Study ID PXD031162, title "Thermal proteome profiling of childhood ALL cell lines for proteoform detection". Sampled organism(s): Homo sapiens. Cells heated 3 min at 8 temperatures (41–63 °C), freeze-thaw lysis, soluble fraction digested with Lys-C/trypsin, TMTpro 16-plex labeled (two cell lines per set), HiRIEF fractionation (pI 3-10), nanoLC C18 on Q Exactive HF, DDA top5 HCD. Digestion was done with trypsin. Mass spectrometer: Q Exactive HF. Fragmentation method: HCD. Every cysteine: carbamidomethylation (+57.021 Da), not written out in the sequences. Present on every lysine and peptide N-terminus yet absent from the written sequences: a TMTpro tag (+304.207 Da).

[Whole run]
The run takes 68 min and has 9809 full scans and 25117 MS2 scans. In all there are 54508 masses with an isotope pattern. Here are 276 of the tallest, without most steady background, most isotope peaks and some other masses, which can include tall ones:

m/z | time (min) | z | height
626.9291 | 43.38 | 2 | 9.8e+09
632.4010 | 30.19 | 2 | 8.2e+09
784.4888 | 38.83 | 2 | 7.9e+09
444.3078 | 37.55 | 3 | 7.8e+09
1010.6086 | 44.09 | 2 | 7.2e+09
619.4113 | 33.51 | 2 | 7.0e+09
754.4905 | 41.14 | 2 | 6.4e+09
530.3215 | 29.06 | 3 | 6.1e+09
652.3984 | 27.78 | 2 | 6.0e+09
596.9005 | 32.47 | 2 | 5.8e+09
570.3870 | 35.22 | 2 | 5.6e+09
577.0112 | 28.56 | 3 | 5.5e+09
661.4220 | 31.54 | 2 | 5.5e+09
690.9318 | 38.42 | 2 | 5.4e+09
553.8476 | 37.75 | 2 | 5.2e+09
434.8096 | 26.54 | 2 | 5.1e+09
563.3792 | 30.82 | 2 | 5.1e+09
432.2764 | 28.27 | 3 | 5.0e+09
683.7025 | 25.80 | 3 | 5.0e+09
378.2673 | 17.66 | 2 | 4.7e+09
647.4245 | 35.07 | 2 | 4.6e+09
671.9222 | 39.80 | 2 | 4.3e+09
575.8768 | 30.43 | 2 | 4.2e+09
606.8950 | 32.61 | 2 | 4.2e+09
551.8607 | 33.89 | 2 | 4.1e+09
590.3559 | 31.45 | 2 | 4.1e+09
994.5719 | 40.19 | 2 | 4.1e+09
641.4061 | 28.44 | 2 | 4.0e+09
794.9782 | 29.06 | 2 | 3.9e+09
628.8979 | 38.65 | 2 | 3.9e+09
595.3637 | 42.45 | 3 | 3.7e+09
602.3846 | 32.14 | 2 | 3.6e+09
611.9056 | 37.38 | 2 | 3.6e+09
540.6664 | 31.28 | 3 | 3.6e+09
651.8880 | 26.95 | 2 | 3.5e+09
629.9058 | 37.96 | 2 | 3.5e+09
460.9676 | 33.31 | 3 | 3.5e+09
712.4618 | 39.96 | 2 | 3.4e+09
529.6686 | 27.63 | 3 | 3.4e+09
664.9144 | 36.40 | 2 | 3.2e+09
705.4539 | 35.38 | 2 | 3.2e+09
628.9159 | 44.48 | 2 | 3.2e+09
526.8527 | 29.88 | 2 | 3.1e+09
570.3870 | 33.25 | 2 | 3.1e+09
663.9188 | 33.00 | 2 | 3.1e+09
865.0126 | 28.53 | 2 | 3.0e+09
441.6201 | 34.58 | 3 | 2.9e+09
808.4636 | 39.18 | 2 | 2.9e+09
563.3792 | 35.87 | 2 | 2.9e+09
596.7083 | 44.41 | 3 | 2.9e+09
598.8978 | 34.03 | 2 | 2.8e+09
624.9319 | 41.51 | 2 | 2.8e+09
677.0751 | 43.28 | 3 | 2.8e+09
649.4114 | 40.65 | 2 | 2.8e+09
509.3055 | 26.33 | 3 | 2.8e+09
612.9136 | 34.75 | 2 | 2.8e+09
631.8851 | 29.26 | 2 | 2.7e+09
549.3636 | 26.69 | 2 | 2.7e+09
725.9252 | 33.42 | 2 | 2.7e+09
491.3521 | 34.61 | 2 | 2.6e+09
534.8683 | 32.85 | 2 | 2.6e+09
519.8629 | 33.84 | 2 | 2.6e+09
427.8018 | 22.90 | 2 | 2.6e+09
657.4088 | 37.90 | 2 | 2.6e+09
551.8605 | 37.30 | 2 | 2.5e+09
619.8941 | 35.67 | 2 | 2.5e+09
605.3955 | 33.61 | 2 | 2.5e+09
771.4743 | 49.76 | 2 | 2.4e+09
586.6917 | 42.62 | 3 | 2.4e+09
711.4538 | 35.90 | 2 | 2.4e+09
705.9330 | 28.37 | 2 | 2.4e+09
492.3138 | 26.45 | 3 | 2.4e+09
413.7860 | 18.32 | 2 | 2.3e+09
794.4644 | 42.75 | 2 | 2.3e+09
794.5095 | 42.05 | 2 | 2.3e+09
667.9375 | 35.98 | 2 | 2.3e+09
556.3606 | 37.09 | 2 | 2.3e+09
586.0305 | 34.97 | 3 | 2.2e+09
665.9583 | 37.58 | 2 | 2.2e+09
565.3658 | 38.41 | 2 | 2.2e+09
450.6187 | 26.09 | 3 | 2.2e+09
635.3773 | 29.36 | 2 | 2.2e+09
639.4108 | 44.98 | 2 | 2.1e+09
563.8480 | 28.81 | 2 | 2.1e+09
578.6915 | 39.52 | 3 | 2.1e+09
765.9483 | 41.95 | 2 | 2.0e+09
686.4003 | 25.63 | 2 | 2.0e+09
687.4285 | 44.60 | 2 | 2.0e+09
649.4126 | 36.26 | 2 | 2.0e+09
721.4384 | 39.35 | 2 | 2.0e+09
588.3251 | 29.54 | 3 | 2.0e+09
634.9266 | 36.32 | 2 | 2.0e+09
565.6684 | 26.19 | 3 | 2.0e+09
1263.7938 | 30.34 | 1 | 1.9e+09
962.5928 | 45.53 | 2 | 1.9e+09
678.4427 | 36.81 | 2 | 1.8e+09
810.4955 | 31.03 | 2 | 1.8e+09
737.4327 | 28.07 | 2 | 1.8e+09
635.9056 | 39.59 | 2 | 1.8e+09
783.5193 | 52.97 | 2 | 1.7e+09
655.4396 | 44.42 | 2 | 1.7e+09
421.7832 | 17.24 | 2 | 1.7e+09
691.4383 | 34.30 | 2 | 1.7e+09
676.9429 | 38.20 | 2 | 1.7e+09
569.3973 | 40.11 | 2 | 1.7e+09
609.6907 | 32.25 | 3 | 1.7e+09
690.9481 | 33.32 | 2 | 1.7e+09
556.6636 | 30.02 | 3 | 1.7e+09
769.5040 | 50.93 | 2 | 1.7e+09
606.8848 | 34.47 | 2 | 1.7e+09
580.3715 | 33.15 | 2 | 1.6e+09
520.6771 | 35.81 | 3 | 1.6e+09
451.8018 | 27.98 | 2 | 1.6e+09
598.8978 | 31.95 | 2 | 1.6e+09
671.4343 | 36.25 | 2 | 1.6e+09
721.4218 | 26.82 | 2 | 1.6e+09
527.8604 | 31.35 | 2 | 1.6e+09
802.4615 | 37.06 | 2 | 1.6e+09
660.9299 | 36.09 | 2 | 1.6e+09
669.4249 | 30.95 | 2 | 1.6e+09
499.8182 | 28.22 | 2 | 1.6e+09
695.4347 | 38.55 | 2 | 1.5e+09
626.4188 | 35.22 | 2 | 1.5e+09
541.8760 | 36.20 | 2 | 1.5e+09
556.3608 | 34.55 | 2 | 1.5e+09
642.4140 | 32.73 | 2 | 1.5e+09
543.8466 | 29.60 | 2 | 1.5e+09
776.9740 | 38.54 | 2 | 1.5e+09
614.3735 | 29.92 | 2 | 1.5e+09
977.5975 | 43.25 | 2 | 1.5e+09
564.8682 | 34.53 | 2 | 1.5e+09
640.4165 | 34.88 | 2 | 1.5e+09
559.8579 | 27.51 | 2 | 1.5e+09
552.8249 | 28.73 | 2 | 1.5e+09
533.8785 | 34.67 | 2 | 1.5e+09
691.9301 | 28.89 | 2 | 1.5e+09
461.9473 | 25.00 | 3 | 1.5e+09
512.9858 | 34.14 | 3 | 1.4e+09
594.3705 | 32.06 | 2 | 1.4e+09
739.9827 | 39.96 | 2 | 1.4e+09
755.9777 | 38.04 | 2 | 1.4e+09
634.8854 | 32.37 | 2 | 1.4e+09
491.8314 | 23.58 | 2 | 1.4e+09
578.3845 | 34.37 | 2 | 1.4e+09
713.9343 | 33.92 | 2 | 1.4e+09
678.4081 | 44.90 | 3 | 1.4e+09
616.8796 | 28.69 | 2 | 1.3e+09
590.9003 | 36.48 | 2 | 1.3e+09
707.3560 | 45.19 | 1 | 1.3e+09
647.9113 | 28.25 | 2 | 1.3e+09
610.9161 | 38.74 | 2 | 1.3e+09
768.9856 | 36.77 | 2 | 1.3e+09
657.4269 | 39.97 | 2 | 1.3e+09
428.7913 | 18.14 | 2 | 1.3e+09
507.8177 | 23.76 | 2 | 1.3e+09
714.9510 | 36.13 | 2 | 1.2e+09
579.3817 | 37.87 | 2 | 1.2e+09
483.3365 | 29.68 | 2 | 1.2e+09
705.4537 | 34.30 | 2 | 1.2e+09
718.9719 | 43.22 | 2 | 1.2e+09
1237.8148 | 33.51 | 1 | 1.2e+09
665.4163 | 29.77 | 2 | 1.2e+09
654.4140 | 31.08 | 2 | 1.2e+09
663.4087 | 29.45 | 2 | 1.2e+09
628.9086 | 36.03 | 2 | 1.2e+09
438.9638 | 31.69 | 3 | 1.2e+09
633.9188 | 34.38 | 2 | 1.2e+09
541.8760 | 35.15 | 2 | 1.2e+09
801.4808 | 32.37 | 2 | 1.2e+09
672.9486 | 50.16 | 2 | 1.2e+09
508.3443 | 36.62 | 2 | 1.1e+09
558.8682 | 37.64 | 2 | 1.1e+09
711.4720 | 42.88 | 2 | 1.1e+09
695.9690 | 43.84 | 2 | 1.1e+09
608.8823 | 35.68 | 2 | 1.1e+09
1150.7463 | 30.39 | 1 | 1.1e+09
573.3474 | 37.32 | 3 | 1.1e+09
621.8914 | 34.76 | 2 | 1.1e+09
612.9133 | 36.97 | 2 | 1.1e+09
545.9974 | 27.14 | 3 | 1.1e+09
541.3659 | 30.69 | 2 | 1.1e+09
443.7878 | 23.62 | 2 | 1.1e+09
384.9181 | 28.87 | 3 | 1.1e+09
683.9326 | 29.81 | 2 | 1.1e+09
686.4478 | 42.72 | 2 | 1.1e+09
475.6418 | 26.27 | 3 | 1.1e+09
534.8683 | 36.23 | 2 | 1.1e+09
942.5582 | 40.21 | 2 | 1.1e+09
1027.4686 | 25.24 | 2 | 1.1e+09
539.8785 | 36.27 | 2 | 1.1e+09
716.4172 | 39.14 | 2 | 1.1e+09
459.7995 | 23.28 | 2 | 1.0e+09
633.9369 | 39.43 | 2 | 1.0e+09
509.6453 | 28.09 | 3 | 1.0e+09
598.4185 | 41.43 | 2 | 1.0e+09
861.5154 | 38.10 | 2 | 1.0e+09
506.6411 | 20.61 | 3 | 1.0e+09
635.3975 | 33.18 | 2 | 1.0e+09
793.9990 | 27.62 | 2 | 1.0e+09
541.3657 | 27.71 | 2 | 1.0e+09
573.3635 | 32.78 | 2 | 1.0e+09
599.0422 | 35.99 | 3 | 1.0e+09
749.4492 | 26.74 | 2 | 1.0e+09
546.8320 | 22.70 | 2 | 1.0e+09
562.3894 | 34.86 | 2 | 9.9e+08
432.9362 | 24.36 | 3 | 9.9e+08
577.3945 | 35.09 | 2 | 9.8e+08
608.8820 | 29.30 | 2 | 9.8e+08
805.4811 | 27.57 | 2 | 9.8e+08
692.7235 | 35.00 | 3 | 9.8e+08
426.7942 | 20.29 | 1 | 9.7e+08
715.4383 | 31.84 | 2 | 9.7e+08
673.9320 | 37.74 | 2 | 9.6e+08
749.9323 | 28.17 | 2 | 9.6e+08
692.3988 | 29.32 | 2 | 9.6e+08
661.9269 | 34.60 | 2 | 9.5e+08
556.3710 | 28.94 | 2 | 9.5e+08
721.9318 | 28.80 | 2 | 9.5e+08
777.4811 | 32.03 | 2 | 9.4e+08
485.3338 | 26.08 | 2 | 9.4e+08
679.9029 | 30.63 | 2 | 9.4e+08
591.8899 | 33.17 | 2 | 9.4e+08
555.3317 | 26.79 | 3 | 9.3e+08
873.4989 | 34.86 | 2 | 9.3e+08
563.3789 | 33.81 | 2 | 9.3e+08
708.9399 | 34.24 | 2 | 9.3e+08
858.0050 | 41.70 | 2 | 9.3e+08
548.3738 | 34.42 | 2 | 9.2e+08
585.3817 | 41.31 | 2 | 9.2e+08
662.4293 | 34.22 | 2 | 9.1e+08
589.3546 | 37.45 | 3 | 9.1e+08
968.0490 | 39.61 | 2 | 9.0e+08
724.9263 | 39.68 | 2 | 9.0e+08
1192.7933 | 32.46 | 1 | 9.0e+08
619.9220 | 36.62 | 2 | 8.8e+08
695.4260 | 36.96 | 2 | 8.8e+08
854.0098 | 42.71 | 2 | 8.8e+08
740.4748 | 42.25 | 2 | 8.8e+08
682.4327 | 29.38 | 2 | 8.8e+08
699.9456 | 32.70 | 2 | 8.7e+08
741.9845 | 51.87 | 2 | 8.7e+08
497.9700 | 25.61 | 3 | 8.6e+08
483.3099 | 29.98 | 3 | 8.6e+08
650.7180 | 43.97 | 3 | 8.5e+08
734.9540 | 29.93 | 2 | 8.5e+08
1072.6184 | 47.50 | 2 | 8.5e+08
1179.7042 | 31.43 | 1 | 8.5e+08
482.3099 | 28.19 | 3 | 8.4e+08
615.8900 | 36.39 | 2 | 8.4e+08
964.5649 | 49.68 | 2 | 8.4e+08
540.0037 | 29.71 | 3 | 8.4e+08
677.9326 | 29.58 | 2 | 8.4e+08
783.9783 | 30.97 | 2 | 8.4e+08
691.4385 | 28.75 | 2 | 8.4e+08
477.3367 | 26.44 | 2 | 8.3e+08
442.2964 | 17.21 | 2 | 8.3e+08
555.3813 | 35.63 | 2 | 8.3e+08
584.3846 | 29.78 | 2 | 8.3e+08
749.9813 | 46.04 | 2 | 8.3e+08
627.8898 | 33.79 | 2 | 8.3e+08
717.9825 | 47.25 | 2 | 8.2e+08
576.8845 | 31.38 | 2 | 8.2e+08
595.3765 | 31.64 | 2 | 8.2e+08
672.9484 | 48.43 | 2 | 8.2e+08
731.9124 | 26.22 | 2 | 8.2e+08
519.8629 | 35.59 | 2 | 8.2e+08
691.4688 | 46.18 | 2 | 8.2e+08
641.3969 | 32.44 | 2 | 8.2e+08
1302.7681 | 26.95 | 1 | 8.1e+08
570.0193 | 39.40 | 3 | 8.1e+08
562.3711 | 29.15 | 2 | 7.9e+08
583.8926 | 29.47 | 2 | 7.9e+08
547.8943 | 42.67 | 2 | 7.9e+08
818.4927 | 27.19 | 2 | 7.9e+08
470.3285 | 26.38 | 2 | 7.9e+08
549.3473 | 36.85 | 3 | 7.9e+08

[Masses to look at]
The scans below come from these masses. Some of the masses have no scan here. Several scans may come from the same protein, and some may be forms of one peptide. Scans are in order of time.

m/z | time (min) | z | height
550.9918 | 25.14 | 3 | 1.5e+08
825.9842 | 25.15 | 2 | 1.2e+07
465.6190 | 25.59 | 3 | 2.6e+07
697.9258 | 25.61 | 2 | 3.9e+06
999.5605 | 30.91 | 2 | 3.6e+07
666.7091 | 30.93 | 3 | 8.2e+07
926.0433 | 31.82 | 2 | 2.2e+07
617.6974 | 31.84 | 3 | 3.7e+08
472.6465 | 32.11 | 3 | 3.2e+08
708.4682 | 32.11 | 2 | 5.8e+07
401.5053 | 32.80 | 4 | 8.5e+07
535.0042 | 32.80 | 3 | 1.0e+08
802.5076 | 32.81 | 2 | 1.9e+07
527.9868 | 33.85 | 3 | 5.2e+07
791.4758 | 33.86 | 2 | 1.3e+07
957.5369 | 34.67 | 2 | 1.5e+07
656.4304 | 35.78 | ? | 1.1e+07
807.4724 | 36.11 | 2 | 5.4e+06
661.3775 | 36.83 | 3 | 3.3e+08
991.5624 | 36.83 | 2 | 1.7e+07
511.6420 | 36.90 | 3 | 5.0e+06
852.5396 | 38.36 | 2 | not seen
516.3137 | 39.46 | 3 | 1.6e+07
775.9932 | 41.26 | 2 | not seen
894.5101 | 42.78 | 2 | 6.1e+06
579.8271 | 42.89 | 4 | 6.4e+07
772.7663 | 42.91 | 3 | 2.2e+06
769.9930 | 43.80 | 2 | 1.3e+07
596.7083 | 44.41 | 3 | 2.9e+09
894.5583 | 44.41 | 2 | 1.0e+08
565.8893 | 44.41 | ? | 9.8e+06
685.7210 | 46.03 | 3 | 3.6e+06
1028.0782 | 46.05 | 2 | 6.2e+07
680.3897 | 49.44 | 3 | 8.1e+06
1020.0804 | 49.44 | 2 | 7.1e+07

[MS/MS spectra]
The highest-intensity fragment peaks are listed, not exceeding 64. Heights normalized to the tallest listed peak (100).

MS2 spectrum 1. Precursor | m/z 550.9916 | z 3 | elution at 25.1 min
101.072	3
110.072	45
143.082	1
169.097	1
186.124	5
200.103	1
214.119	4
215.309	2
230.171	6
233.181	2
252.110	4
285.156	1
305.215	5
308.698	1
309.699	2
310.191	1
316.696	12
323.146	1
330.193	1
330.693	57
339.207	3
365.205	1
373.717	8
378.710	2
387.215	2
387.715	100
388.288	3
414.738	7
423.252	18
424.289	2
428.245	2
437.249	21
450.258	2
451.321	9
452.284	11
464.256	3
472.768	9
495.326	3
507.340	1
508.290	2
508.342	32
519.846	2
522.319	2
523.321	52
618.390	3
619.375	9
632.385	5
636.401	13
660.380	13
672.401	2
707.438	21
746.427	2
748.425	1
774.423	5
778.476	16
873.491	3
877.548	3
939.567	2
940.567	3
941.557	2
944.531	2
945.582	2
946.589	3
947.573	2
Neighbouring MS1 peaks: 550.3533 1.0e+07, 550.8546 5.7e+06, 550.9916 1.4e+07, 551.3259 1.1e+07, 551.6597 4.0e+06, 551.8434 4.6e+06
Peptide matches:
1. FAHNVAAQGK (confidence 0.99)
Protein: Rab GDP dissociation inhibitor beta (GDI2, P50395)
Peak annotations: b4++ 387.715 | b3++ 330.693 | b2 523.321 | H immonium 110.072 | y2 508.342 | b5++ 437.249 | y4 707.438 | y5 778.476 | y3 636.401 | b3 660.380 | b1 452.284 | b6++ 472.768 | y1 451.321 | y3-NH3 619.375 | int. NV-CO 186.124 | cleaved tag 305.215 | a3 632.385 | b4 774.423 | int. HN 252.110 | int. NV 214.119 | b6-NH3++ 464.256 | y6 877.548 | Q immonium 101.072 | b5 873.491 | a2 495.326 | y3-H2O 618.390 | a1 424.289 | b4-H2O++ 378.710 | b6 944.531 | b5-H2O++ 428.245 | b7++ 508.290 | a4 746.427 | int. NVA 285.156 | int. AQ 200.103 | y3-NH3++ 310.191 | int. AHN 323.146 | int. AA 143.082

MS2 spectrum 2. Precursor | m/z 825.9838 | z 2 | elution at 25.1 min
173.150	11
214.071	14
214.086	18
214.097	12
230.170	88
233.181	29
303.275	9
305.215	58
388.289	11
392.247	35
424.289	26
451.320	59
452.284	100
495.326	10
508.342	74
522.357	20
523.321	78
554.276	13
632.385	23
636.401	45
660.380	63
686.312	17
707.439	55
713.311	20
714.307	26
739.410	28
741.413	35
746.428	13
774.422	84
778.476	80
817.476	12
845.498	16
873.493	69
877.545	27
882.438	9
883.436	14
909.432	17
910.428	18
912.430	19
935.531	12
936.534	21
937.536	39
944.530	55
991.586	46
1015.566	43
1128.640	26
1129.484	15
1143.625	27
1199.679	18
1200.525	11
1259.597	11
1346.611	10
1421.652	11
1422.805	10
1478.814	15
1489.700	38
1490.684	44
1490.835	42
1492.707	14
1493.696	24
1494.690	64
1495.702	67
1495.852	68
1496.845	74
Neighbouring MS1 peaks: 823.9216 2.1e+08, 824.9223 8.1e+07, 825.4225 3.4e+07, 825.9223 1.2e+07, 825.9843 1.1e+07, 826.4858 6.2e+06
The same neutral mass as scan 1, at another charge and at about the same time. Shared peaks include that scan's b5, b6, y1, y2, y3, y4, y5 and y6.
Peptide matches:
1. FAHNVAAQGK (confidence 0.99)
Protein: Rab GDP dissociation inhibitor beta (GDI2, P50395)
Peak annotations: b1 452.284 | b4 774.422 | y5 778.476 | b2 523.321 | y2 508.342 | b5 873.493 | b3 660.380 | y1 451.320 | cleaved tag 305.215 | y4 707.439 | b6 944.530 | y7 991.586 | y3 636.401 | b7 1015.566 | y6 877.545 | b8 1143.625 | a1 424.289 | y8 1128.640 | a3 632.385 | y9 1199.679 | a5 845.498 | a4 746.428 | parent-NH3++ 817.476 | a2 495.326

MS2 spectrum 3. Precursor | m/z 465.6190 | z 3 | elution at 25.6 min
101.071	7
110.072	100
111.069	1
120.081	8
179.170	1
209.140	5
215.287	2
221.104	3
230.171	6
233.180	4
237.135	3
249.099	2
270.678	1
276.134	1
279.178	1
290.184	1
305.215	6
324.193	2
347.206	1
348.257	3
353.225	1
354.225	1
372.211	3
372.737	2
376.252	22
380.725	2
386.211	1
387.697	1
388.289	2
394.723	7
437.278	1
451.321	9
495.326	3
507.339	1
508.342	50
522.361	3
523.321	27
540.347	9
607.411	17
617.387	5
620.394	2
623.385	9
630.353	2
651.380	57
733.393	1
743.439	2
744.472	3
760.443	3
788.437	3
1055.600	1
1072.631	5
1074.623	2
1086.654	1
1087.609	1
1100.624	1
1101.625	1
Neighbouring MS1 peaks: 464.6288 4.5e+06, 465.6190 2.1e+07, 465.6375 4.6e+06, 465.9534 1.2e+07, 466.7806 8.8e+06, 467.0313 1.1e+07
Peptide matches:
1. AFQHVGK (confidence 0.99)
Protein: Elongation factor 1-gamma (EEF1G, P26641)
Peak annotations: H immonium 110.072 | b3 651.380 | y2 508.342 | b2 523.321 | b1 376.252 | y3 607.411 | a3 623.385 | y1 451.321 | F immonium 120.081 | b4++ 394.723 | Q immonium 101.071 | cleaved tag 305.215 | int. HV-CO 209.140 | a2 495.326 | int. HV 237.135 | b4 788.437 | a1 348.257 | a4 760.443 | y4 744.472 | y4++ 372.737 | b4-NH3++ 386.211 | int. FQ 276.134

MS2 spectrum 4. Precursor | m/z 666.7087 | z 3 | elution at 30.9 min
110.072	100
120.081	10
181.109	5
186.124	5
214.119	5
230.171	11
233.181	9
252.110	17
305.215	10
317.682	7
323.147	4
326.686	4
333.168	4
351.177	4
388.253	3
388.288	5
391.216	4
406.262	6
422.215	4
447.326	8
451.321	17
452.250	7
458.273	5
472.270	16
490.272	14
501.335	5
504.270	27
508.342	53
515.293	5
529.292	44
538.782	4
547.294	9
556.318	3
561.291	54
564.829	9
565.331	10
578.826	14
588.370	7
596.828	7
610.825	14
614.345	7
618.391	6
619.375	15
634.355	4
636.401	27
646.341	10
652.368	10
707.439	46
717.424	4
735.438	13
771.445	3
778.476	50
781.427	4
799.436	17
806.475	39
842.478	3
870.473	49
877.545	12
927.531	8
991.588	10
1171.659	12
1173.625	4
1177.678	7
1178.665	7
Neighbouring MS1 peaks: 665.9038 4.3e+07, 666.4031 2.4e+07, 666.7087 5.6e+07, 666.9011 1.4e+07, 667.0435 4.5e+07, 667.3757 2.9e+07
Compared with scan 2, this peptide measures about 347.15 Da heavier. Shared peaks include scan 2's y1, y2, y3, y4, y5, y6 and y7. Moved by the same mass: scan 2's b1 to 799.436 (b4 here), b2 to 870.473 (b5 here).
Peptide matches:
1. M[Oxidation]ISFAHNVAAQGK (confidence 0.99)
Protein: Rab GDP dissociation inhibitor beta (GDI2, P50395)
Peak annotations: H immonium 110.072 | b7++ 561.291 | y2 508.342 | y5 778.476 | b5 870.473 | y4 707.439 | b5-CH4SO 806.475 | y3 636.401 | b6++ 504.270 | int. HN 252.110 | b4 799.436 | y1 451.321 | y3-NH3 619.375 | b8++ 610.825 | b4-CH4SO 735.438 | y6 877.545 | F immonium 120.081 | cleaved tag 305.215 | b3 652.368 | b2 565.331 | b9++ 646.341 | y7 991.588 | y8++ 564.829 | b1 452.250 | b3-CH4SO 588.370 | y3-H2O 618.391 | b2-CH4SO 501.335 | int. NV 214.119 | int. NV-CO 186.124 | int. AHNV 422.215 | int. AHN 323.147 | b3-H2O 634.355 | b4-H2O 781.427 | int. HNV 351.177 | y8-NH3++ 556.318 | a4 771.445 | a5 842.478

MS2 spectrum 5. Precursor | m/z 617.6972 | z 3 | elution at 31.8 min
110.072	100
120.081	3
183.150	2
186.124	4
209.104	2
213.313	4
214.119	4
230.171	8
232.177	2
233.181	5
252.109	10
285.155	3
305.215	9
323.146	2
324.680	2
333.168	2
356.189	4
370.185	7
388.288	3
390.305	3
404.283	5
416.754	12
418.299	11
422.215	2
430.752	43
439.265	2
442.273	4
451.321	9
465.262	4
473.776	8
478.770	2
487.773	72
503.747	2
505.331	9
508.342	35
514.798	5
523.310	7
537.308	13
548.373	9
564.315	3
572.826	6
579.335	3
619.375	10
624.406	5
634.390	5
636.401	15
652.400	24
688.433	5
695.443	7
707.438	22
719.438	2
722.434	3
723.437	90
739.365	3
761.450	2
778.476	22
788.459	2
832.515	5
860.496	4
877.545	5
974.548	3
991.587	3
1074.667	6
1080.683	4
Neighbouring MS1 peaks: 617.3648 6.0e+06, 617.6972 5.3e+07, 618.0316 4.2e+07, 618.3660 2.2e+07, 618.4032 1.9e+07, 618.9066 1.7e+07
Relative to scan 2, this peptide measures about 200.12 Da heavier. The peaks in common include that scan's y1, y2, y3, y4, y5, y6 and y7. Shifted by that mass: that scan's b1 to 652.400 (b3 here), b2 to 723.437 (b4 here), b3 to 860.496 (b5 here), b4 to 974.548 (b6 here).
Peptide matches:
1. ISFAHNVAAQGK (confidence 0.99)
Protein: Rab GDP dissociation inhibitor beta (GDI2, P50395)
Peak annotations: H immonium 110.072 | b4 723.437 | b6++ 487.773 | b5++ 430.752 | y2 508.342 | b3 652.400 | y4 707.438 | y5 778.476 | y3 636.401 | b7++ 537.308 | b1 418.299 | int. HN 252.109 | y3-NH3 619.375 | b2 505.331 | cleaved tag 305.215 | y1 451.321 | a4 695.443 | b8++ 572.826 | b3-H2O 634.390 | y6 877.545 | a3 624.406 | int. NV-CO 186.124 | int. NV 214.119 | b5 860.496 | a1 390.305 | y7 991.587 | b8-NH3++ 564.315 | int. NVA 285.155 | F immonium 120.081 | b6 974.548 | int. AHN 323.146 | b6-H2O++ 478.770 | int. AHNV 422.215 | int. AH 209.104 | y5-NH3 761.450

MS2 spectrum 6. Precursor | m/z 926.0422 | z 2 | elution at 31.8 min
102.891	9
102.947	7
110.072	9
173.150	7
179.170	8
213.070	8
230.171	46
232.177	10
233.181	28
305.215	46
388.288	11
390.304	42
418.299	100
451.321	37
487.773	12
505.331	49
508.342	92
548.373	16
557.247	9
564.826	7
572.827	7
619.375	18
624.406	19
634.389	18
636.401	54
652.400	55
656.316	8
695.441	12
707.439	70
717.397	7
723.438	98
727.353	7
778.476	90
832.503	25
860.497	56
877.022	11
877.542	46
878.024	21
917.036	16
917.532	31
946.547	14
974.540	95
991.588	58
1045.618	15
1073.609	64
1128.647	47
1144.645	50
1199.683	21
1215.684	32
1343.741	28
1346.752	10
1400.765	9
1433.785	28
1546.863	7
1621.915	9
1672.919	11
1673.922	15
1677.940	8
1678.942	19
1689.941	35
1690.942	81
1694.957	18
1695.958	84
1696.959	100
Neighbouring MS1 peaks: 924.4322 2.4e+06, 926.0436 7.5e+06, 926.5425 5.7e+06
Same neutral mass as scan 5, in a different charge state and at about the same time. The peaks in common include scan 5's b8++, y1, y2, y3, y4, y5, y6 and y7.
Peptide matches:
1. ISFAHNVAAQGK (confidence 0.99)
Protein: Rab GDP dissociation inhibitor beta (GDI2, P50395)
Peak annotations: b1 418.299 | b4 723.438 | b6 974.540 | y2 508.342 | y5 778.476 | y4 707.439 | b7 1073.609 | y7 991.588 | b5 860.497 | b3 652.400 | y3 636.401 | b8 1144.645 | b2 505.331 | y8 1128.647 | cleaved tag 305.215 | y6 877.542 | a1 390.304 | y1 451.321 | b9 1215.684 | parent-NH3++ 917.532 | b10 1343.741 | y11 1433.785 | a5 832.503 | y9 1199.683 | a3 624.406 | y3-NH3 619.375 | b3-H2O 634.389 | parent-H2O++ 917.036 | a7 1045.618 | a6 946.547 | a4 695.441 | b6++ 487.773 | y10 1346.752 | H immonium 110.072 | b11 1400.765 | y11++ 717.397 | b8++ 572.827 | y8++ 564.826

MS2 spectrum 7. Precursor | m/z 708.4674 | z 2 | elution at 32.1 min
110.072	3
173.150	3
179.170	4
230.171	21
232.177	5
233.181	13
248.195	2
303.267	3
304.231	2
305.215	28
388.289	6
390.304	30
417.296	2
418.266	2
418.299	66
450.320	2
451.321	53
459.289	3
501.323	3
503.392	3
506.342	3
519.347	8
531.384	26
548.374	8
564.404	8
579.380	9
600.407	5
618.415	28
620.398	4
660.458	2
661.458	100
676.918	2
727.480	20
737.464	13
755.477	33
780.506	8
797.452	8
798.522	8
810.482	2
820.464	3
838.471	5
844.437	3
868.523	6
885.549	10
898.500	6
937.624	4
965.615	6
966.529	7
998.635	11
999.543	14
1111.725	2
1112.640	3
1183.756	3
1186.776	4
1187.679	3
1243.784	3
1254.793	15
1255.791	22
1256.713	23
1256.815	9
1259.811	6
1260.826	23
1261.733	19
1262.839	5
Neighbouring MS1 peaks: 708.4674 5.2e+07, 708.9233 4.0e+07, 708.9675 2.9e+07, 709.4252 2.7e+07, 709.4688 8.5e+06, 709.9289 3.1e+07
Peptide matches:
1. ILSHPIK (confidence 0.99)
Protein: Rab GDP dissociation inhibitor beta (GDI2, P50395) (or a close relative)
Peak annotations: y3 661.458 | b1 418.299 | y1 451.321 | b4 755.477 | a1 390.304 | b3 618.415 | cleaved tag 305.215 | b2 531.384 | a4 727.480 | b4-H2O 737.464 | y6 998.635 | y5 885.549 | y4 798.522 | y2 564.404 | y4-H2O 780.506 | b6 965.615 | y5-NH3 868.523 | b3-H2O 600.407 | H immonium 110.072 | a2 503.392

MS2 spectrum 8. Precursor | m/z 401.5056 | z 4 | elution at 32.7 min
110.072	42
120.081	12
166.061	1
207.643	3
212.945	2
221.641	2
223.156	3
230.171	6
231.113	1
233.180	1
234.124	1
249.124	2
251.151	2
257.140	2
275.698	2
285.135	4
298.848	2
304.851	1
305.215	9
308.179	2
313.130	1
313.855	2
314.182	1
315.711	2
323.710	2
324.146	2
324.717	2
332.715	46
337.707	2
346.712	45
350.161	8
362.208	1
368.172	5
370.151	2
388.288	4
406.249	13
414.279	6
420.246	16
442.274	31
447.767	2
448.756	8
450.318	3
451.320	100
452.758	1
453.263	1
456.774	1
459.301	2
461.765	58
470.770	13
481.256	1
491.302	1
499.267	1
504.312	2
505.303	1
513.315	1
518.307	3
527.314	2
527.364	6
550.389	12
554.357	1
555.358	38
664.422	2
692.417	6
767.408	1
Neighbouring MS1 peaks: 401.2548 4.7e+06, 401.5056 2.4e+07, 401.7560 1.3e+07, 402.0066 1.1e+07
Peptide matches:
1. HLHFTLVK (confidence 0.99)
Protein: Glycogen phosphorylase, liver form (PYGL, P06737) (or a close relative)
Peak annotations: y1 451.320 | b5-H2O++ 461.765 | b3++ 346.712 | H immonium 110.072 | b2 555.358 | b1 442.274 | b4++ 420.246 | b5++ 470.770 | F immonium 120.081 | y2 550.389 | cleaved tag 305.215 | a2 527.364 | a1 414.279 | b3 692.417 | int. HF 285.135 | b6-H2O++ 518.307 | int. LH-CO 223.156 | b6++ 527.314 | int. FT 249.124 | int. LH 251.151 | int. HF-CO 257.140 | a3 664.422 | b1++ 221.641 | b3-H2O++ 337.707 | y2++ 275.698 | int. FT-H2O 231.113 | b5+++ 314.182 | int. FTL 362.208 | int. LHFT 499.267

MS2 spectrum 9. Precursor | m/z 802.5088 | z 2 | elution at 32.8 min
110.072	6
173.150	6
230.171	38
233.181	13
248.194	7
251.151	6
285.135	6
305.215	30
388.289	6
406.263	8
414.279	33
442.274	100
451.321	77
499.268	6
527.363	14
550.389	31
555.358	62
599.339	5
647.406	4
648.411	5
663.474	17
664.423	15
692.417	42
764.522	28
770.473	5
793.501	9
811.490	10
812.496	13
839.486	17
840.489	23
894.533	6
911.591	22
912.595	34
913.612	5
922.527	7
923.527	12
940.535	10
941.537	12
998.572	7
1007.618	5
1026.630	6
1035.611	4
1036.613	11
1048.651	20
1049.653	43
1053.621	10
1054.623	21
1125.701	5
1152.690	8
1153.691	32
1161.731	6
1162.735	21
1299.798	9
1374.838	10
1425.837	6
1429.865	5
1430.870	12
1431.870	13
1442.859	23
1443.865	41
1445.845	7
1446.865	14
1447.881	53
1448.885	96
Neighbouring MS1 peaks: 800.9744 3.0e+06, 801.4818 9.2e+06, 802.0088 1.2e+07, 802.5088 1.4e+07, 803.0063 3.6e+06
Peptide matches:
1. HLHFTLVK with an M+1 precursor (confidence 0.99)
Protein: Glycogen phosphorylase, liver form (PYGL, P06737) (or a close relative)
Peak annotations: b1 442.274 | y1 451.321 | b2 555.358 | y6 isotope 1049.653 | b3 692.417 | y5 isotope 912.595 | a1 414.279 | b7 isotope 1153.691 | y2 550.389 | cleaved tag 305.215 | y4 764.522 | b4 isotope 840.489 | y5 911.591 | b6 isotope 1054.623 | y7 isotope 1162.735 | y6 1048.651 | b4 839.486 | y3 663.474 | a3 664.423 | a2 527.363 | a4 isotope 812.496 | b5 isotope 941.537 | b5-H2O isotope 923.527 | b6-H2O isotope 1036.613 | a4 811.490 | b5 940.535 | b6 1053.621 | b7 1152.690 | b5-H2O 922.527 | int. HF 285.135 | H immonium 110.072 | int. LH 251.151 | int. LHFT 499.268 | y7 1161.731 | b6-H2O 1035.611

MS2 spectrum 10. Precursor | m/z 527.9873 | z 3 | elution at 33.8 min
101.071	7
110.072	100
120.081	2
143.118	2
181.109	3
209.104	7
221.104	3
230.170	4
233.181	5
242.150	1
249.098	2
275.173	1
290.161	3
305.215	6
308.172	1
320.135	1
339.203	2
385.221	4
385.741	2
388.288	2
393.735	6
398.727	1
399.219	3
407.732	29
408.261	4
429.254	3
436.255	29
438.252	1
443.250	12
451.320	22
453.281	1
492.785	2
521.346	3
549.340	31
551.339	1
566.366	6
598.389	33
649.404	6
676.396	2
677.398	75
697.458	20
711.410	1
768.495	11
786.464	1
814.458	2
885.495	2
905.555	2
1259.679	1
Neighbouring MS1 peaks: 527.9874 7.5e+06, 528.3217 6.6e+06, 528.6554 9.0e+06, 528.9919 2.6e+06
Peptide matches:
1. MIQHAVFK (confidence 0.99)
Protein: Signal recognition particle subunit SRP54 (SRP54, P61011)
Peak annotations: H immonium 110.072 | b3 677.398 | y2 598.389 | b2 549.340 | b1 436.255 | b4++ 407.732 | y1 451.320 | y3 697.458 | b5++ 443.250 | y4 768.495 | Q immonium 101.071 | int. HA 209.104 | a3 649.404 | cleaved tag 305.215 | a1 408.261 | b4-NH3++ 399.219 | int. HA-CO 181.109 | a2 521.346 | b4 814.458 | F immonium 120.081 | y5 905.555 | b5 885.495 | b6++ 492.785 | y5++ 453.281 | int. HAV 308.172 | b4-H2O++ 398.727 | a4 786.464 | int. IQ 242.150

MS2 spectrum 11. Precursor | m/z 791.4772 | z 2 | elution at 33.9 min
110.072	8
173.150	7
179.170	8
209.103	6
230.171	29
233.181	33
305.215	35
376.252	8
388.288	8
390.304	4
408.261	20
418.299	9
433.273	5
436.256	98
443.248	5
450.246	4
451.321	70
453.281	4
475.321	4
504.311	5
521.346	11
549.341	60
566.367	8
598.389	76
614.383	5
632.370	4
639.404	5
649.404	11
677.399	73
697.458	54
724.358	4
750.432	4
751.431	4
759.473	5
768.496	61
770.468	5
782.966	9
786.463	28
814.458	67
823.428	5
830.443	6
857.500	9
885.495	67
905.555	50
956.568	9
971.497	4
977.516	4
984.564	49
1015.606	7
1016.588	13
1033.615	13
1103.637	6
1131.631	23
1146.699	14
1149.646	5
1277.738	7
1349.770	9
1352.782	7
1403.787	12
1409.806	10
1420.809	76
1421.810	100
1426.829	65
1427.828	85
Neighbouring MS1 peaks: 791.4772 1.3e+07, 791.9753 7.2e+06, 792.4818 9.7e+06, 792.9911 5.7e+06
Same neutral mass as scan 10, in a different charge state and at about the same time. Shared peaks include scan 10's b5, b5++, y1, y2, y3, y4, y5 and y5++.
Peptide matches:
1. MIQHAVFK (confidence 0.99)
Protein: Signal recognition particle subunit SRP54 (SRP54, P61011)
Peak annotations: b1 436.256 | y2 598.389 | b3 677.399 | y1 451.321 | b4 814.458 | b5 885.495 | y4 768.496 | b2 549.341 | y3 697.458 | y5 905.555 | b6 984.564 | cleaved tag 305.215 | a4 786.463 | b7 1131.631 | a1 408.261 | y7 1146.699 | y6-NH3 1016.588 | y6 1033.615 | a2 521.346 | a3 649.404 | a6 956.568 | a5 857.500 | parent-NH3++ 782.966 | H immonium 110.072 | a7 1103.637 | int. HA 209.103 | b5++ 443.248 | int. IQHA 450.246 | y5++ 453.281

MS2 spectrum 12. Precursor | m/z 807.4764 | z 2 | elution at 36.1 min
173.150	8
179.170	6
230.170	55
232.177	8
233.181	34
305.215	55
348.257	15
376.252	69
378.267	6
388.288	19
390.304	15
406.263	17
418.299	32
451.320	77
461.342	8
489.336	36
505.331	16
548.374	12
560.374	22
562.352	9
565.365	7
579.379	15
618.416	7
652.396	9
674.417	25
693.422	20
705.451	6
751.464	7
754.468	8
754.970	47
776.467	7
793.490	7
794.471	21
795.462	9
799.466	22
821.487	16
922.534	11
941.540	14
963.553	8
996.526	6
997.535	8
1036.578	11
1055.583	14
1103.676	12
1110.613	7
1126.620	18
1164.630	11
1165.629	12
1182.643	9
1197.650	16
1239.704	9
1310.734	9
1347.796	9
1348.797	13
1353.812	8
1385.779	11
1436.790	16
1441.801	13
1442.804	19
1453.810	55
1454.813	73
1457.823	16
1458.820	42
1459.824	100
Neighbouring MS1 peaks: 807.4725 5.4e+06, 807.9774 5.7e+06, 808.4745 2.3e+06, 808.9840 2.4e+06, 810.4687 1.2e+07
Peptide matches:
1. ISLSNE[Methyl]SNK (confidence 0.40)
2. something unlisted (confidence 0.60)
Protein: Glycogen phosphorylase, liver form (PYGL, P06737), if the peptide is right
Peak annotations: y1 451.320 | cleaved tag 305.215 | b1 418.299 | b2 505.331 | a1 390.304 | y4 795.462 | y3 652.396 | y2 565.365 | b3 618.416 | y6 996.526 | b4 705.451

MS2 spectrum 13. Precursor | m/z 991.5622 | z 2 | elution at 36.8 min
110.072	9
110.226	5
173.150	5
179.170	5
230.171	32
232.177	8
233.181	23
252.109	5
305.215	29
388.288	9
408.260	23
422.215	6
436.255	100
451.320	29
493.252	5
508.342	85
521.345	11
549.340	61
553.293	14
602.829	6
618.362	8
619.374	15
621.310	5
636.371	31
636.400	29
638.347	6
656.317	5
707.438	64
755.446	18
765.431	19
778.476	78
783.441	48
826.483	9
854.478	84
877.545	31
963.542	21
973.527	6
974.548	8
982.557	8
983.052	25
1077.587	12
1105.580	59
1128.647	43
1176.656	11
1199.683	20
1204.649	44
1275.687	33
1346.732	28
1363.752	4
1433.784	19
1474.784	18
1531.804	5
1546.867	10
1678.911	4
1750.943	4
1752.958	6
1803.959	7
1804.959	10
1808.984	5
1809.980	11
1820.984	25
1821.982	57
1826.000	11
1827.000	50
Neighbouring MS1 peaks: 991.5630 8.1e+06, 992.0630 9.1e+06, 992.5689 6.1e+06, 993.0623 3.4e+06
Compared with scan 4, the neutral mass is about 15.99 Da lighter. Shared peaks include that scan's y1, y2, y3, y4, y5 and y6. Shifted by that mass: scan 4's b1 to 436.255, b2 to 549.340, b3 to 636.371, b4 to 783.441, b5 to 854.478.
Peptide matches:
1. MISFAHNVAAQGK (confidence 0.99)
Protein: Rab GDP dissociation inhibitor beta (GDI2, P50395)
Peak annotations: b1 436.255 | y2 508.342 | b5 854.478 | y5 778.476 | y4 707.438 | b2 549.340 | b7 1105.580 | b4 783.441 | b8 1204.649 | y8 1128.647 | b9 1275.687 | b3 636.371 | y6 877.545 | y1 451.320 | cleaved tag 305.215 | y3 636.400 | b10 1346.732 | parent-NH3++ 983.052 | a1 408.260 | y9 1199.683 | y11 1433.784 | b4-H2O 765.431 | b11 1474.784 | a4 755.446 | y3-NH3 619.374 | b7++ 553.293 | a7 1077.587 | a8 1176.656 | a2 521.345 | y12 1546.867 | a5 826.483 | H immonium 110.072 | parent-H2O++ 982.557 | b3-H2O 618.362 | int. AHNV 422.215 | b8++ 602.829 | b9++ 638.347 | b6-H2O 973.527 | int. HN 252.109 | b12 1531.804

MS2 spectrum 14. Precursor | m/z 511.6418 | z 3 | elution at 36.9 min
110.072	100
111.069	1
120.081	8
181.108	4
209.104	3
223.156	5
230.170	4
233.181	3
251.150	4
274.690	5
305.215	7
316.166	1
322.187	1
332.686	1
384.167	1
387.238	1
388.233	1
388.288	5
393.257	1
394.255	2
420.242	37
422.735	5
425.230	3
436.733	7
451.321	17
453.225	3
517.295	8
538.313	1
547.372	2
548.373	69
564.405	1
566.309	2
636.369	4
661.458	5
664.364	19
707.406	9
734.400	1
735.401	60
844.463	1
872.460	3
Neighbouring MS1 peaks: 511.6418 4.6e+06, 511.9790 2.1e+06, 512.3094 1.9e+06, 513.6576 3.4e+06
Peptide matches:
1. DPFAHLPK (confidence 0.99)
Protein: Elongation factor 1-gamma (EEF1G, P26641)
Peak annotations: H immonium 110.072 | y2 548.373 | b4 735.401 | b1 420.242 | b3 664.364 | y1 451.321 | a4 707.406 | b2 517.295 | F immonium 120.081 | b5++ 436.733 | cleaved tag 305.215 | y2++ 274.690 | int. HL-CO 223.156 | y3 661.458 | a3 636.369 | int. HL 251.150 | int. AH-CO 181.108 | int. PFAH 453.225 | int. AH 209.104 | b5 872.460 | int. PFAHL 566.309 | a5 844.463 | int. PFA 316.166 | int. AHL 322.187

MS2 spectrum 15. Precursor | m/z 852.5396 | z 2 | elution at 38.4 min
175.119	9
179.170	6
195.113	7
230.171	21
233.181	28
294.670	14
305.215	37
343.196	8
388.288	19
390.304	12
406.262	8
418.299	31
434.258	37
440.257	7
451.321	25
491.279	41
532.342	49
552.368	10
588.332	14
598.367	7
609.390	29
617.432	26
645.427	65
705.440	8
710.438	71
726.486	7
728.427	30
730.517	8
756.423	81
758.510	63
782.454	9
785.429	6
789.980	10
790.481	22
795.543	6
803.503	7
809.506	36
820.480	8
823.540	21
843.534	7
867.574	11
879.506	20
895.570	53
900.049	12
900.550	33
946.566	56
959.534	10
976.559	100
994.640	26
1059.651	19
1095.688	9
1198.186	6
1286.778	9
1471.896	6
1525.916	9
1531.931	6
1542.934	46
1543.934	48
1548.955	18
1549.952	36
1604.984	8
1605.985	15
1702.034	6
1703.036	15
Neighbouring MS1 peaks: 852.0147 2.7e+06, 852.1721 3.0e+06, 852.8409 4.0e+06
Peptide matches:
1. LNIIHVTGTK (confidence 0.99)
Protein: Folylpolyglutamate synthase, mitochondrial (FPGS, Q05932)
Peak annotations: y4 710.438 | b3 645.427 | b4 758.510 | y6 946.566 | b5 895.570 | b2 532.342 | cleaved tag 305.215 | y5 809.506 | b1 418.299 | y3 609.390 | b6 994.640 | a3 617.432 | y1 451.321 | y7 1059.651 | a1 390.304 | a5 867.574 | y2 552.368 | b7 1095.688 | y9 1286.778 | a4 730.517 | parent-H2O++ 843.534

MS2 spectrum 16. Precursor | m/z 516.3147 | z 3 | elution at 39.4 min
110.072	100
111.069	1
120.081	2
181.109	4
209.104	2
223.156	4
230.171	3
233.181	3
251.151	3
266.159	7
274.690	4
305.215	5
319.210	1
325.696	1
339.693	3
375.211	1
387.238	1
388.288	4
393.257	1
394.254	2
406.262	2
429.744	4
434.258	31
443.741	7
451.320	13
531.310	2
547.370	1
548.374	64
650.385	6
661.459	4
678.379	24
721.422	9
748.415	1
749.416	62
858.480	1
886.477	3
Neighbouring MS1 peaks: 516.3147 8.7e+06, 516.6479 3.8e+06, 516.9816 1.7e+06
Peptide matches: no peptide assigned

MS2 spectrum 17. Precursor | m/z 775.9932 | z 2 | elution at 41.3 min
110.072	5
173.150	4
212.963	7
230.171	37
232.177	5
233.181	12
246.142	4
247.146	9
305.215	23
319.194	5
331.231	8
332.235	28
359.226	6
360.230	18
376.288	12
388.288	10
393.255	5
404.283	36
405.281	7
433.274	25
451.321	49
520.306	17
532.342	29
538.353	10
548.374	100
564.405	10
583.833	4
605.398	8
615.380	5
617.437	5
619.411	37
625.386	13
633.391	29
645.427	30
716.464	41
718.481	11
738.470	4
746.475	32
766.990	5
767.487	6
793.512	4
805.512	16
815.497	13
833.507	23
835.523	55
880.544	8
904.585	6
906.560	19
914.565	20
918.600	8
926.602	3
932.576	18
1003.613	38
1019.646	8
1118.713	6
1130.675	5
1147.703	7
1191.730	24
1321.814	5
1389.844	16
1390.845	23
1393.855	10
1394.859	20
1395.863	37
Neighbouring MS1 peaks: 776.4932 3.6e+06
Peptide matches:
1. QSLLSVAPK (confidence 0.99)
Protein: 4-aminobutyrate aminotransferase, mitochondrial (ABAT, P80404)
Peak annotations: y2 548.374 | y1 451.321 | b7 1003.613 | y3 619.411 | b4 746.475 | b3 633.391 | b1 433.274 | b5 833.507 | cleaved tag 305.215 | b6-H2O 914.565 | b6 932.576 | b2 520.306 | y5 805.512 | b5-H2O 815.497 | y4 718.481 | a3 605.398 | y6 918.600 | a1 405.281 | parent-NH3++ 767.487 | y8 1118.713 | a6 904.585 | parent-H2O++ 766.990 | b3-H2O 615.380

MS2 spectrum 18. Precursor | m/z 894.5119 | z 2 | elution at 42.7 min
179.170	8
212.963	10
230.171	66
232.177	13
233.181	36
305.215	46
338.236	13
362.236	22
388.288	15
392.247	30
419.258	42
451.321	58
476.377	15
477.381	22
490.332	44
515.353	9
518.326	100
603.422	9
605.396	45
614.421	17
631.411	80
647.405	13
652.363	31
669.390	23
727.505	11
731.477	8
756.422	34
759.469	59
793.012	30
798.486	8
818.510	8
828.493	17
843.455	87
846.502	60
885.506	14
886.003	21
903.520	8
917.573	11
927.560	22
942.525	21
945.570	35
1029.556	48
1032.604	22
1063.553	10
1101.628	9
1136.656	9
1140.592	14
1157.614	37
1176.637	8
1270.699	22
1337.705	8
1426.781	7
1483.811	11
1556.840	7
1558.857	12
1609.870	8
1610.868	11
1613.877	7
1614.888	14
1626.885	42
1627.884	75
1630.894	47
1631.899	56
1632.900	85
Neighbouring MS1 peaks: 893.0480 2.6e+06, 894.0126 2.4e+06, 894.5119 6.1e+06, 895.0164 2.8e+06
Peptide matches:
1. GGVIQSVSSW[Dioxidation]K (confidence 0.90)
Protein: Protein ARK2N (ARK2N, Q96B23)
Peak annotations: b3 518.326 | y4 843.455 | b4 631.411 | b6 846.502 | b5 759.469 | y1 451.321 | y6 1029.556 | cleaved tag 305.215 | a3 490.332 | b2 419.258 | y7 1157.614 | b7 945.570 | y3 756.422 | y2-NH3 652.363 | y2 669.390 | y8 1270.699 | b7-H2O 927.560 | b1 362.236 | b8 1032.604 | y5 942.525 | parent-NH3++ 886.003 | b6-H2O 828.493 | parent-H2O++ 885.506 | y7-NH3 1140.592 | a7 917.573 | b9-H2O 1101.628 | a5 731.477 | b10 1337.705 | a6 818.510 | y10 1426.781

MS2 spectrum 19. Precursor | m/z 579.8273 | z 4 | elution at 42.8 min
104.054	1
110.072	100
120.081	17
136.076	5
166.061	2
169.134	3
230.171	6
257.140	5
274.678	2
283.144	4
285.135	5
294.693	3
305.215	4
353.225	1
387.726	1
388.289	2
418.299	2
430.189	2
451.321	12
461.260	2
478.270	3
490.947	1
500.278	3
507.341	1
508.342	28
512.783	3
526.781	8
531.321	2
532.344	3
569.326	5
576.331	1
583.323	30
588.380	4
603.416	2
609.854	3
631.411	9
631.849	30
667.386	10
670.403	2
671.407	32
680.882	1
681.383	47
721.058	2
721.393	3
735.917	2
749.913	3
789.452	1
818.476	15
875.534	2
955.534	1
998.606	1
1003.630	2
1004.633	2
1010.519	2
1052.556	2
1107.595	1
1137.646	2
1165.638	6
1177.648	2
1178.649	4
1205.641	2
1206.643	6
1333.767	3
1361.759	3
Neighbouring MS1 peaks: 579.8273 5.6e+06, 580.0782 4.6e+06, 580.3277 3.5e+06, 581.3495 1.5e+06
Peptide matches:
1. SRPEFMLPVHFYGK (confidence 0.99)
Protein: Glycogen phosphorylase, liver form (PYGL, P06737)
Peak annotations: H immonium 110.072 | b9++ 681.383 | y3 671.407 | b8++ 631.849 | b7++ 583.323 | y2 508.342 | F immonium 120.081 | y4 818.476 | y1 451.321 | b6++ 526.781 | b7 1165.638 | int. HF 285.135 | Y immonium 136.076 | int. HF-CO 257.140 | cleaved tag 305.215 | b10++ 749.913 | b9 1361.759 | y5++ 478.270 | a9 1333.767 | b10+++ 500.278 | a7 1137.646 | b5++ 461.260 | b6 1052.556 | b2-NH3 531.321 | b2++ 274.678 | M immonium 104.054 | b4++ 387.726 | y5 955.534 | y7++ 576.331

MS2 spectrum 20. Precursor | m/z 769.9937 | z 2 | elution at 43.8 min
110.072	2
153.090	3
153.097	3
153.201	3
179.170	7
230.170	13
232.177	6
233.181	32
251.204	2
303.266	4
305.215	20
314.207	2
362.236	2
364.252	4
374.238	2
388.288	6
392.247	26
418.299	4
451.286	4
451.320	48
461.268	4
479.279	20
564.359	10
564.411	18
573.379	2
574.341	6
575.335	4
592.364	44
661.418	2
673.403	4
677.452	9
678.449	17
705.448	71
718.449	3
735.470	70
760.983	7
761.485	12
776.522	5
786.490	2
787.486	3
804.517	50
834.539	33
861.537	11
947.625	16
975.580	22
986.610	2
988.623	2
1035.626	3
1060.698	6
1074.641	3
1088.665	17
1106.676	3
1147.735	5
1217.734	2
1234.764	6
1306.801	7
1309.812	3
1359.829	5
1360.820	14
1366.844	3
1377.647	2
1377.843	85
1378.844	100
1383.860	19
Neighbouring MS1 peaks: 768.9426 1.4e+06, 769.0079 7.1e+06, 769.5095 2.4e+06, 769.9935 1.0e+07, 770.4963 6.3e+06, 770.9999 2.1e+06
Peptide matches:
1. SSLLVGNLK (confidence 0.99)
Protein: Polyhomeotic-like protein 2 (PHC2, Q8IXK0)
Peak annotations: b4 705.448 | y4 735.470 | b5 804.517 | y1 451.320 | b3 592.364 | y5 834.539 | b1 392.247 | b7 975.580 | cleaved tag 305.215 | b2 479.279 | y2 564.411 | y3 678.449 | b8 1088.665 | y6 947.625 | parent-NH3++ 761.485 | b6 861.537 | a4 677.452 | parent-H2O++ 760.983 | y7 1060.698 | y8 1147.735 | a5 776.522 | a1 364.252 | b2-H2O 461.268 | a2 451.286 | y4-NH3 718.449 | int. SLL 314.207 | y3-NH3 661.418

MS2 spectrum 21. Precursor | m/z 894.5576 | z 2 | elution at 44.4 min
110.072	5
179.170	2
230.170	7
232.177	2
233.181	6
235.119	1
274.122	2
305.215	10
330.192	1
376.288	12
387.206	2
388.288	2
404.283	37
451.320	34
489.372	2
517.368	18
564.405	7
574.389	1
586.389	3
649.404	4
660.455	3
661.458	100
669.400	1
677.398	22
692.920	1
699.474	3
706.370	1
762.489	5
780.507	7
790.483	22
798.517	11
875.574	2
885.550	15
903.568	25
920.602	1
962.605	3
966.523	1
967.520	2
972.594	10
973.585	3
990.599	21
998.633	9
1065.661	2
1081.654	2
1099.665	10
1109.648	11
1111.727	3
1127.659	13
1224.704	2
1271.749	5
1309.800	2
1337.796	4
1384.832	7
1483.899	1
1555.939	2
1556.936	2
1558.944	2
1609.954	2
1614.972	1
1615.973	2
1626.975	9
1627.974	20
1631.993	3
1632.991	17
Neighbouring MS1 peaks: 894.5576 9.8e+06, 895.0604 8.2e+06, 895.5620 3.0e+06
Relative to scan 7, this peptide measures about 372.18 Da heavier. The peaks in common include scan 7's y1, y2, y3, y4, y5 and y6. Moved by the same mass: scan 7's b1 to 790.483 (b4 here), b2 to 903.568 (b5 here), b3 to 990.599 (b6 here), b4 to 1127.659 (b7 here), b6 to 1337.796 (b9 here).
Peptide matches:
1. VICILSHPIK (confidence 0.99)
Protein: Rab GDP dissociation inhibitor beta (GDI2, P50395)
Peak annotations: y3 661.458 | b1 404.283 | y1 451.320 | b5 903.568 | b3 677.398 | b4 790.483 | b6 990.599 | b2 517.368 | y5 885.550 | b7 1127.659 | a1 376.288 | y4 798.517 | b7-H2O 1109.648 | cleaved tag 305.215 | b6-H2O 972.594 | a7 1099.665 | y6 998.633 | y4-H2O 780.507 | y9 1384.832 | y2 564.405 | a4 762.489 | y8 1271.749 | H immonium 110.072 | b9 1337.796 | a3 649.404 | a6 962.605 | y7 1111.727 | a9 1309.800 | int. ICI 387.206 | a5 875.574 | a2 489.372 | int. IC 274.122 | b8 1224.704 | int. HP 235.119 | y9++ 692.920 | b9++ 669.400

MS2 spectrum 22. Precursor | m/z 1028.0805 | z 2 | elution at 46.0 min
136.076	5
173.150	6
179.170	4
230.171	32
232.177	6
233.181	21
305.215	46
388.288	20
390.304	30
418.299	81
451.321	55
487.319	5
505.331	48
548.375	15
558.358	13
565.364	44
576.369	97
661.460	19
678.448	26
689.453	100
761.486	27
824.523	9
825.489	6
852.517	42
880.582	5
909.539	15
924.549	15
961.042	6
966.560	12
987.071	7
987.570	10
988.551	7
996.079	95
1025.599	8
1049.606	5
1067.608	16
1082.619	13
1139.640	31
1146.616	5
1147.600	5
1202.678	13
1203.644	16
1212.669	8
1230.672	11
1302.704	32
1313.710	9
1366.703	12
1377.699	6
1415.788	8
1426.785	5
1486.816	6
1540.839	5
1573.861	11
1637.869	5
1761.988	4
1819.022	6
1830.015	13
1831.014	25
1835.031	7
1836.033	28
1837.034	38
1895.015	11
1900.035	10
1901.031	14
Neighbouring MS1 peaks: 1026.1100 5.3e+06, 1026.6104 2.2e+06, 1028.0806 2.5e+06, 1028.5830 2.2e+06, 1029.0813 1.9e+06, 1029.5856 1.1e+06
Peptide matches:
1. LSAIYGGTYM[Oxidation]LNK (confidence 0.99)
Protein: Rab GDP dissociation inhibitor beta (GDI2, P50395) (or a close relative)
Peak annotations: b4 689.453 | b3 576.369 | parent-CH4SO++ 996.079 | b1 418.299 | y1 451.321 | b2 505.331 | cleaved tag 305.215 | y2 565.364 | b5 852.517 | y9-CH4SO 1302.704 | y8-CH4SO 1139.640 | a1 390.304 | y4-CH4SO 761.486 | y3 678.448 | a4 661.460 | y8 1203.644 | b8 1067.608 | y5-CH4SO 924.549 | a3 548.375 | b6 909.539 | a9 1202.678 | y7-CH4SO 1082.619 | b3-H2O 558.358 | b7 966.560 | y9 1366.703 | y12-CH4SO 1573.861 | b9 1230.672 | a5 824.523 | b10-CH4SO 1313.710 | y10-CH4SO 1415.788 | b9-H2O 1212.669 | y6-CH4SO 1025.599 | y5 988.551 | y4 825.489 | b10 1377.699 | y11-CH4SO 1486.816 | Y immonium 136.076 | b12-CH4SO 1540.839 | y7 1146.616 | b8-H2O 1049.606 | b11-CH4SO 1426.785 | b2-H2O 487.319 | y12 1637.869

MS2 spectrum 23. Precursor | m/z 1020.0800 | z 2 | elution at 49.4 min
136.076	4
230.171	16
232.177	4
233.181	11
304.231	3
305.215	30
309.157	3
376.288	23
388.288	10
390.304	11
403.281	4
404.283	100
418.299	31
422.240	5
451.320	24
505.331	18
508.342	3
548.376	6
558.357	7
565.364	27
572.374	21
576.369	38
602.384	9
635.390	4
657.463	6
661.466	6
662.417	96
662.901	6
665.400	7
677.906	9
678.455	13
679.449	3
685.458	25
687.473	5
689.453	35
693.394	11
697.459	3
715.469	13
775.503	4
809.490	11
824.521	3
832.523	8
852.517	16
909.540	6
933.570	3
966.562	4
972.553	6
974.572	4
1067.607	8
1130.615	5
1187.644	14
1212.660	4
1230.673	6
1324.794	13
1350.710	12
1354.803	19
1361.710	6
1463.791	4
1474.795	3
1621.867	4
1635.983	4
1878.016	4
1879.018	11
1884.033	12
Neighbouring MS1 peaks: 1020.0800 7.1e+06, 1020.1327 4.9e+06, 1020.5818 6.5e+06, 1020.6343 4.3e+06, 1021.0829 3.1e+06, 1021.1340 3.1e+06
Compared with scan 22, this peptide measures about 16.00 Da lighter. Shared peaks include scan 22's b4, b5, b6, b7, b8, b9, y1 and y2. Moved by the same mass: scan 22's b10 to 1361.710, y4 to 809.490, y5 to 972.553, y7 to 1130.615, y8 to 1187.644.
Peptide matches:
1. LSAIYGGTYMLNK (confidence 0.99)
Protein: Rab GDP dissociation inhibitor beta (GDI2, P50395) (or a close relative)
Peak annotations: b3 576.369 | b4 689.453 | b1 418.299 | cleaved tag 305.215 | y2 565.364 | y1 451.320 | b2 505.331 | b5 852.517 | y8 1187.644 | y9 1350.710 | a1 390.304 | y4 809.490 | b8 1067.607 | b3-H2O 558.357 | b6 909.540 | b10 1361.710 | a3 548.376 | y5 972.553 | b9 1230.673 | y7 1130.615 | y10 1463.791 | b7 966.562 | y12 1621.867 | Y immonium 136.076 | b9-H2O 1212.660 | b11 1474.795 | a5 824.521

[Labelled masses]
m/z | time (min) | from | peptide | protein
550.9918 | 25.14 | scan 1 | FAHNVAAQGK | GDI2
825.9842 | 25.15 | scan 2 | FAHNVAAQGK | GDI2
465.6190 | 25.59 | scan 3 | AFQHVGK | EEF1G
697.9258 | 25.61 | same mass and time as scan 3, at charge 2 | AFQHVGK | EEF1G
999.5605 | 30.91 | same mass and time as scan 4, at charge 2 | M[Oxidation]ISFAHNVAAQGK | GDI2
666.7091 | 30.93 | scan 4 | M[Oxidation]ISFAHNVAAQGK | GDI2
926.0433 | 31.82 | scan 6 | ISFAHNVAAQGK | GDI2
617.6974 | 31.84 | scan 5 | ISFAHNVAAQGK | GDI2
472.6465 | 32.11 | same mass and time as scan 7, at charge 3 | ILSHPIK | GDI2 (or a close relative)
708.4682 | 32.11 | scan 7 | ILSHPIK | GDI2 (or a close relative)
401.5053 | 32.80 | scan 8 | HLHFTLVK | PYGL (or a close relative)
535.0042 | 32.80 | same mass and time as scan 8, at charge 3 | HLHFTLVK | PYGL (or a close relative)
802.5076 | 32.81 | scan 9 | HLHFTLVK with an M+1 precursor | PYGL (or a close relative)
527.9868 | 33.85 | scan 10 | MIQHAVFK | SRP54
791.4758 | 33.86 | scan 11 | MIQHAVFK | SRP54
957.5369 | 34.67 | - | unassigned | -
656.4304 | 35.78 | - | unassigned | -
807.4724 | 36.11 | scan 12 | ISLSNE[Methyl]SNK (only a guess) | PYGL, if the peptide is right
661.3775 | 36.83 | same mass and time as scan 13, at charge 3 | MISFAHNVAAQGK | GDI2
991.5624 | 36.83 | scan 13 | MISFAHNVAAQGK | GDI2
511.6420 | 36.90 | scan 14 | DPFAHLPK | EEF1G
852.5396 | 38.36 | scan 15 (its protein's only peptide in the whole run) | LNIIHVTGTK | FPGS (rests on one peptide)
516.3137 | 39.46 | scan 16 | unassigned | -
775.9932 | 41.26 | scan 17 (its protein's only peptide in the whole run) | QSLLSVAPK | ABAT (rests on one peptide)
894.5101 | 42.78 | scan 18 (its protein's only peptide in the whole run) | GGVIQSVSSW[Dioxidation]K | ARK2N (rests on one peptide)
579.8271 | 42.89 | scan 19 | SRPEFMLPVHFYGK | PYGL
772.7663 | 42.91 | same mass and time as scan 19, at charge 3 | SRPEFMLPVHFYGK | PYGL
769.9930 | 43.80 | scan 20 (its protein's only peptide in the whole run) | SSLLVGNLK | PHC2 (rests on one peptide)
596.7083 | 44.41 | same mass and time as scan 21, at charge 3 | VICILSHPIK | GDI2
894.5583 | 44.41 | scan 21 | VICILSHPIK | GDI2
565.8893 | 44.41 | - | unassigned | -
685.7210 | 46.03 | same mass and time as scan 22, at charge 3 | LSAIYGGTYM[Oxidation]LNK | GDI2 (or a close relative)
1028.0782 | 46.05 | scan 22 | LSAIYGGTYM[Oxidation]LNK | GDI2 (or a close relative)
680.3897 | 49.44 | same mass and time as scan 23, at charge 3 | LSAIYGGTYMLNK | GDI2 (or a close relative)
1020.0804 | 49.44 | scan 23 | LSAIYGGTYMLNK | GDI2 (or a close relative)

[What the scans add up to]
- Scans 1, 2, 4, 5, 6, 7, 13, 21, 22 and 23: 6 peptides of Rab GDP dissociation inhibitor beta (GDI2, P50395). These scans cover residues 241-253, 300-309 and 336-348 of its 445 residues. 2 of the peptides could also come from a close relative.
- Scans 3 and 14: 2 peptides of Elongation factor 1-gamma (EEF1G, P26641). These scans cover residues 278-285 and 422-428 of its 437 residues.
- Scans 8, 9 and 19: 2 peptides of Glycogen phosphorylase, liver form (PYGL, P06737). These scans cover residues 35-42 and 193-206 of its 847 residues. 1 of the peptides could also come from a close relative. Scan 12 may belong here too.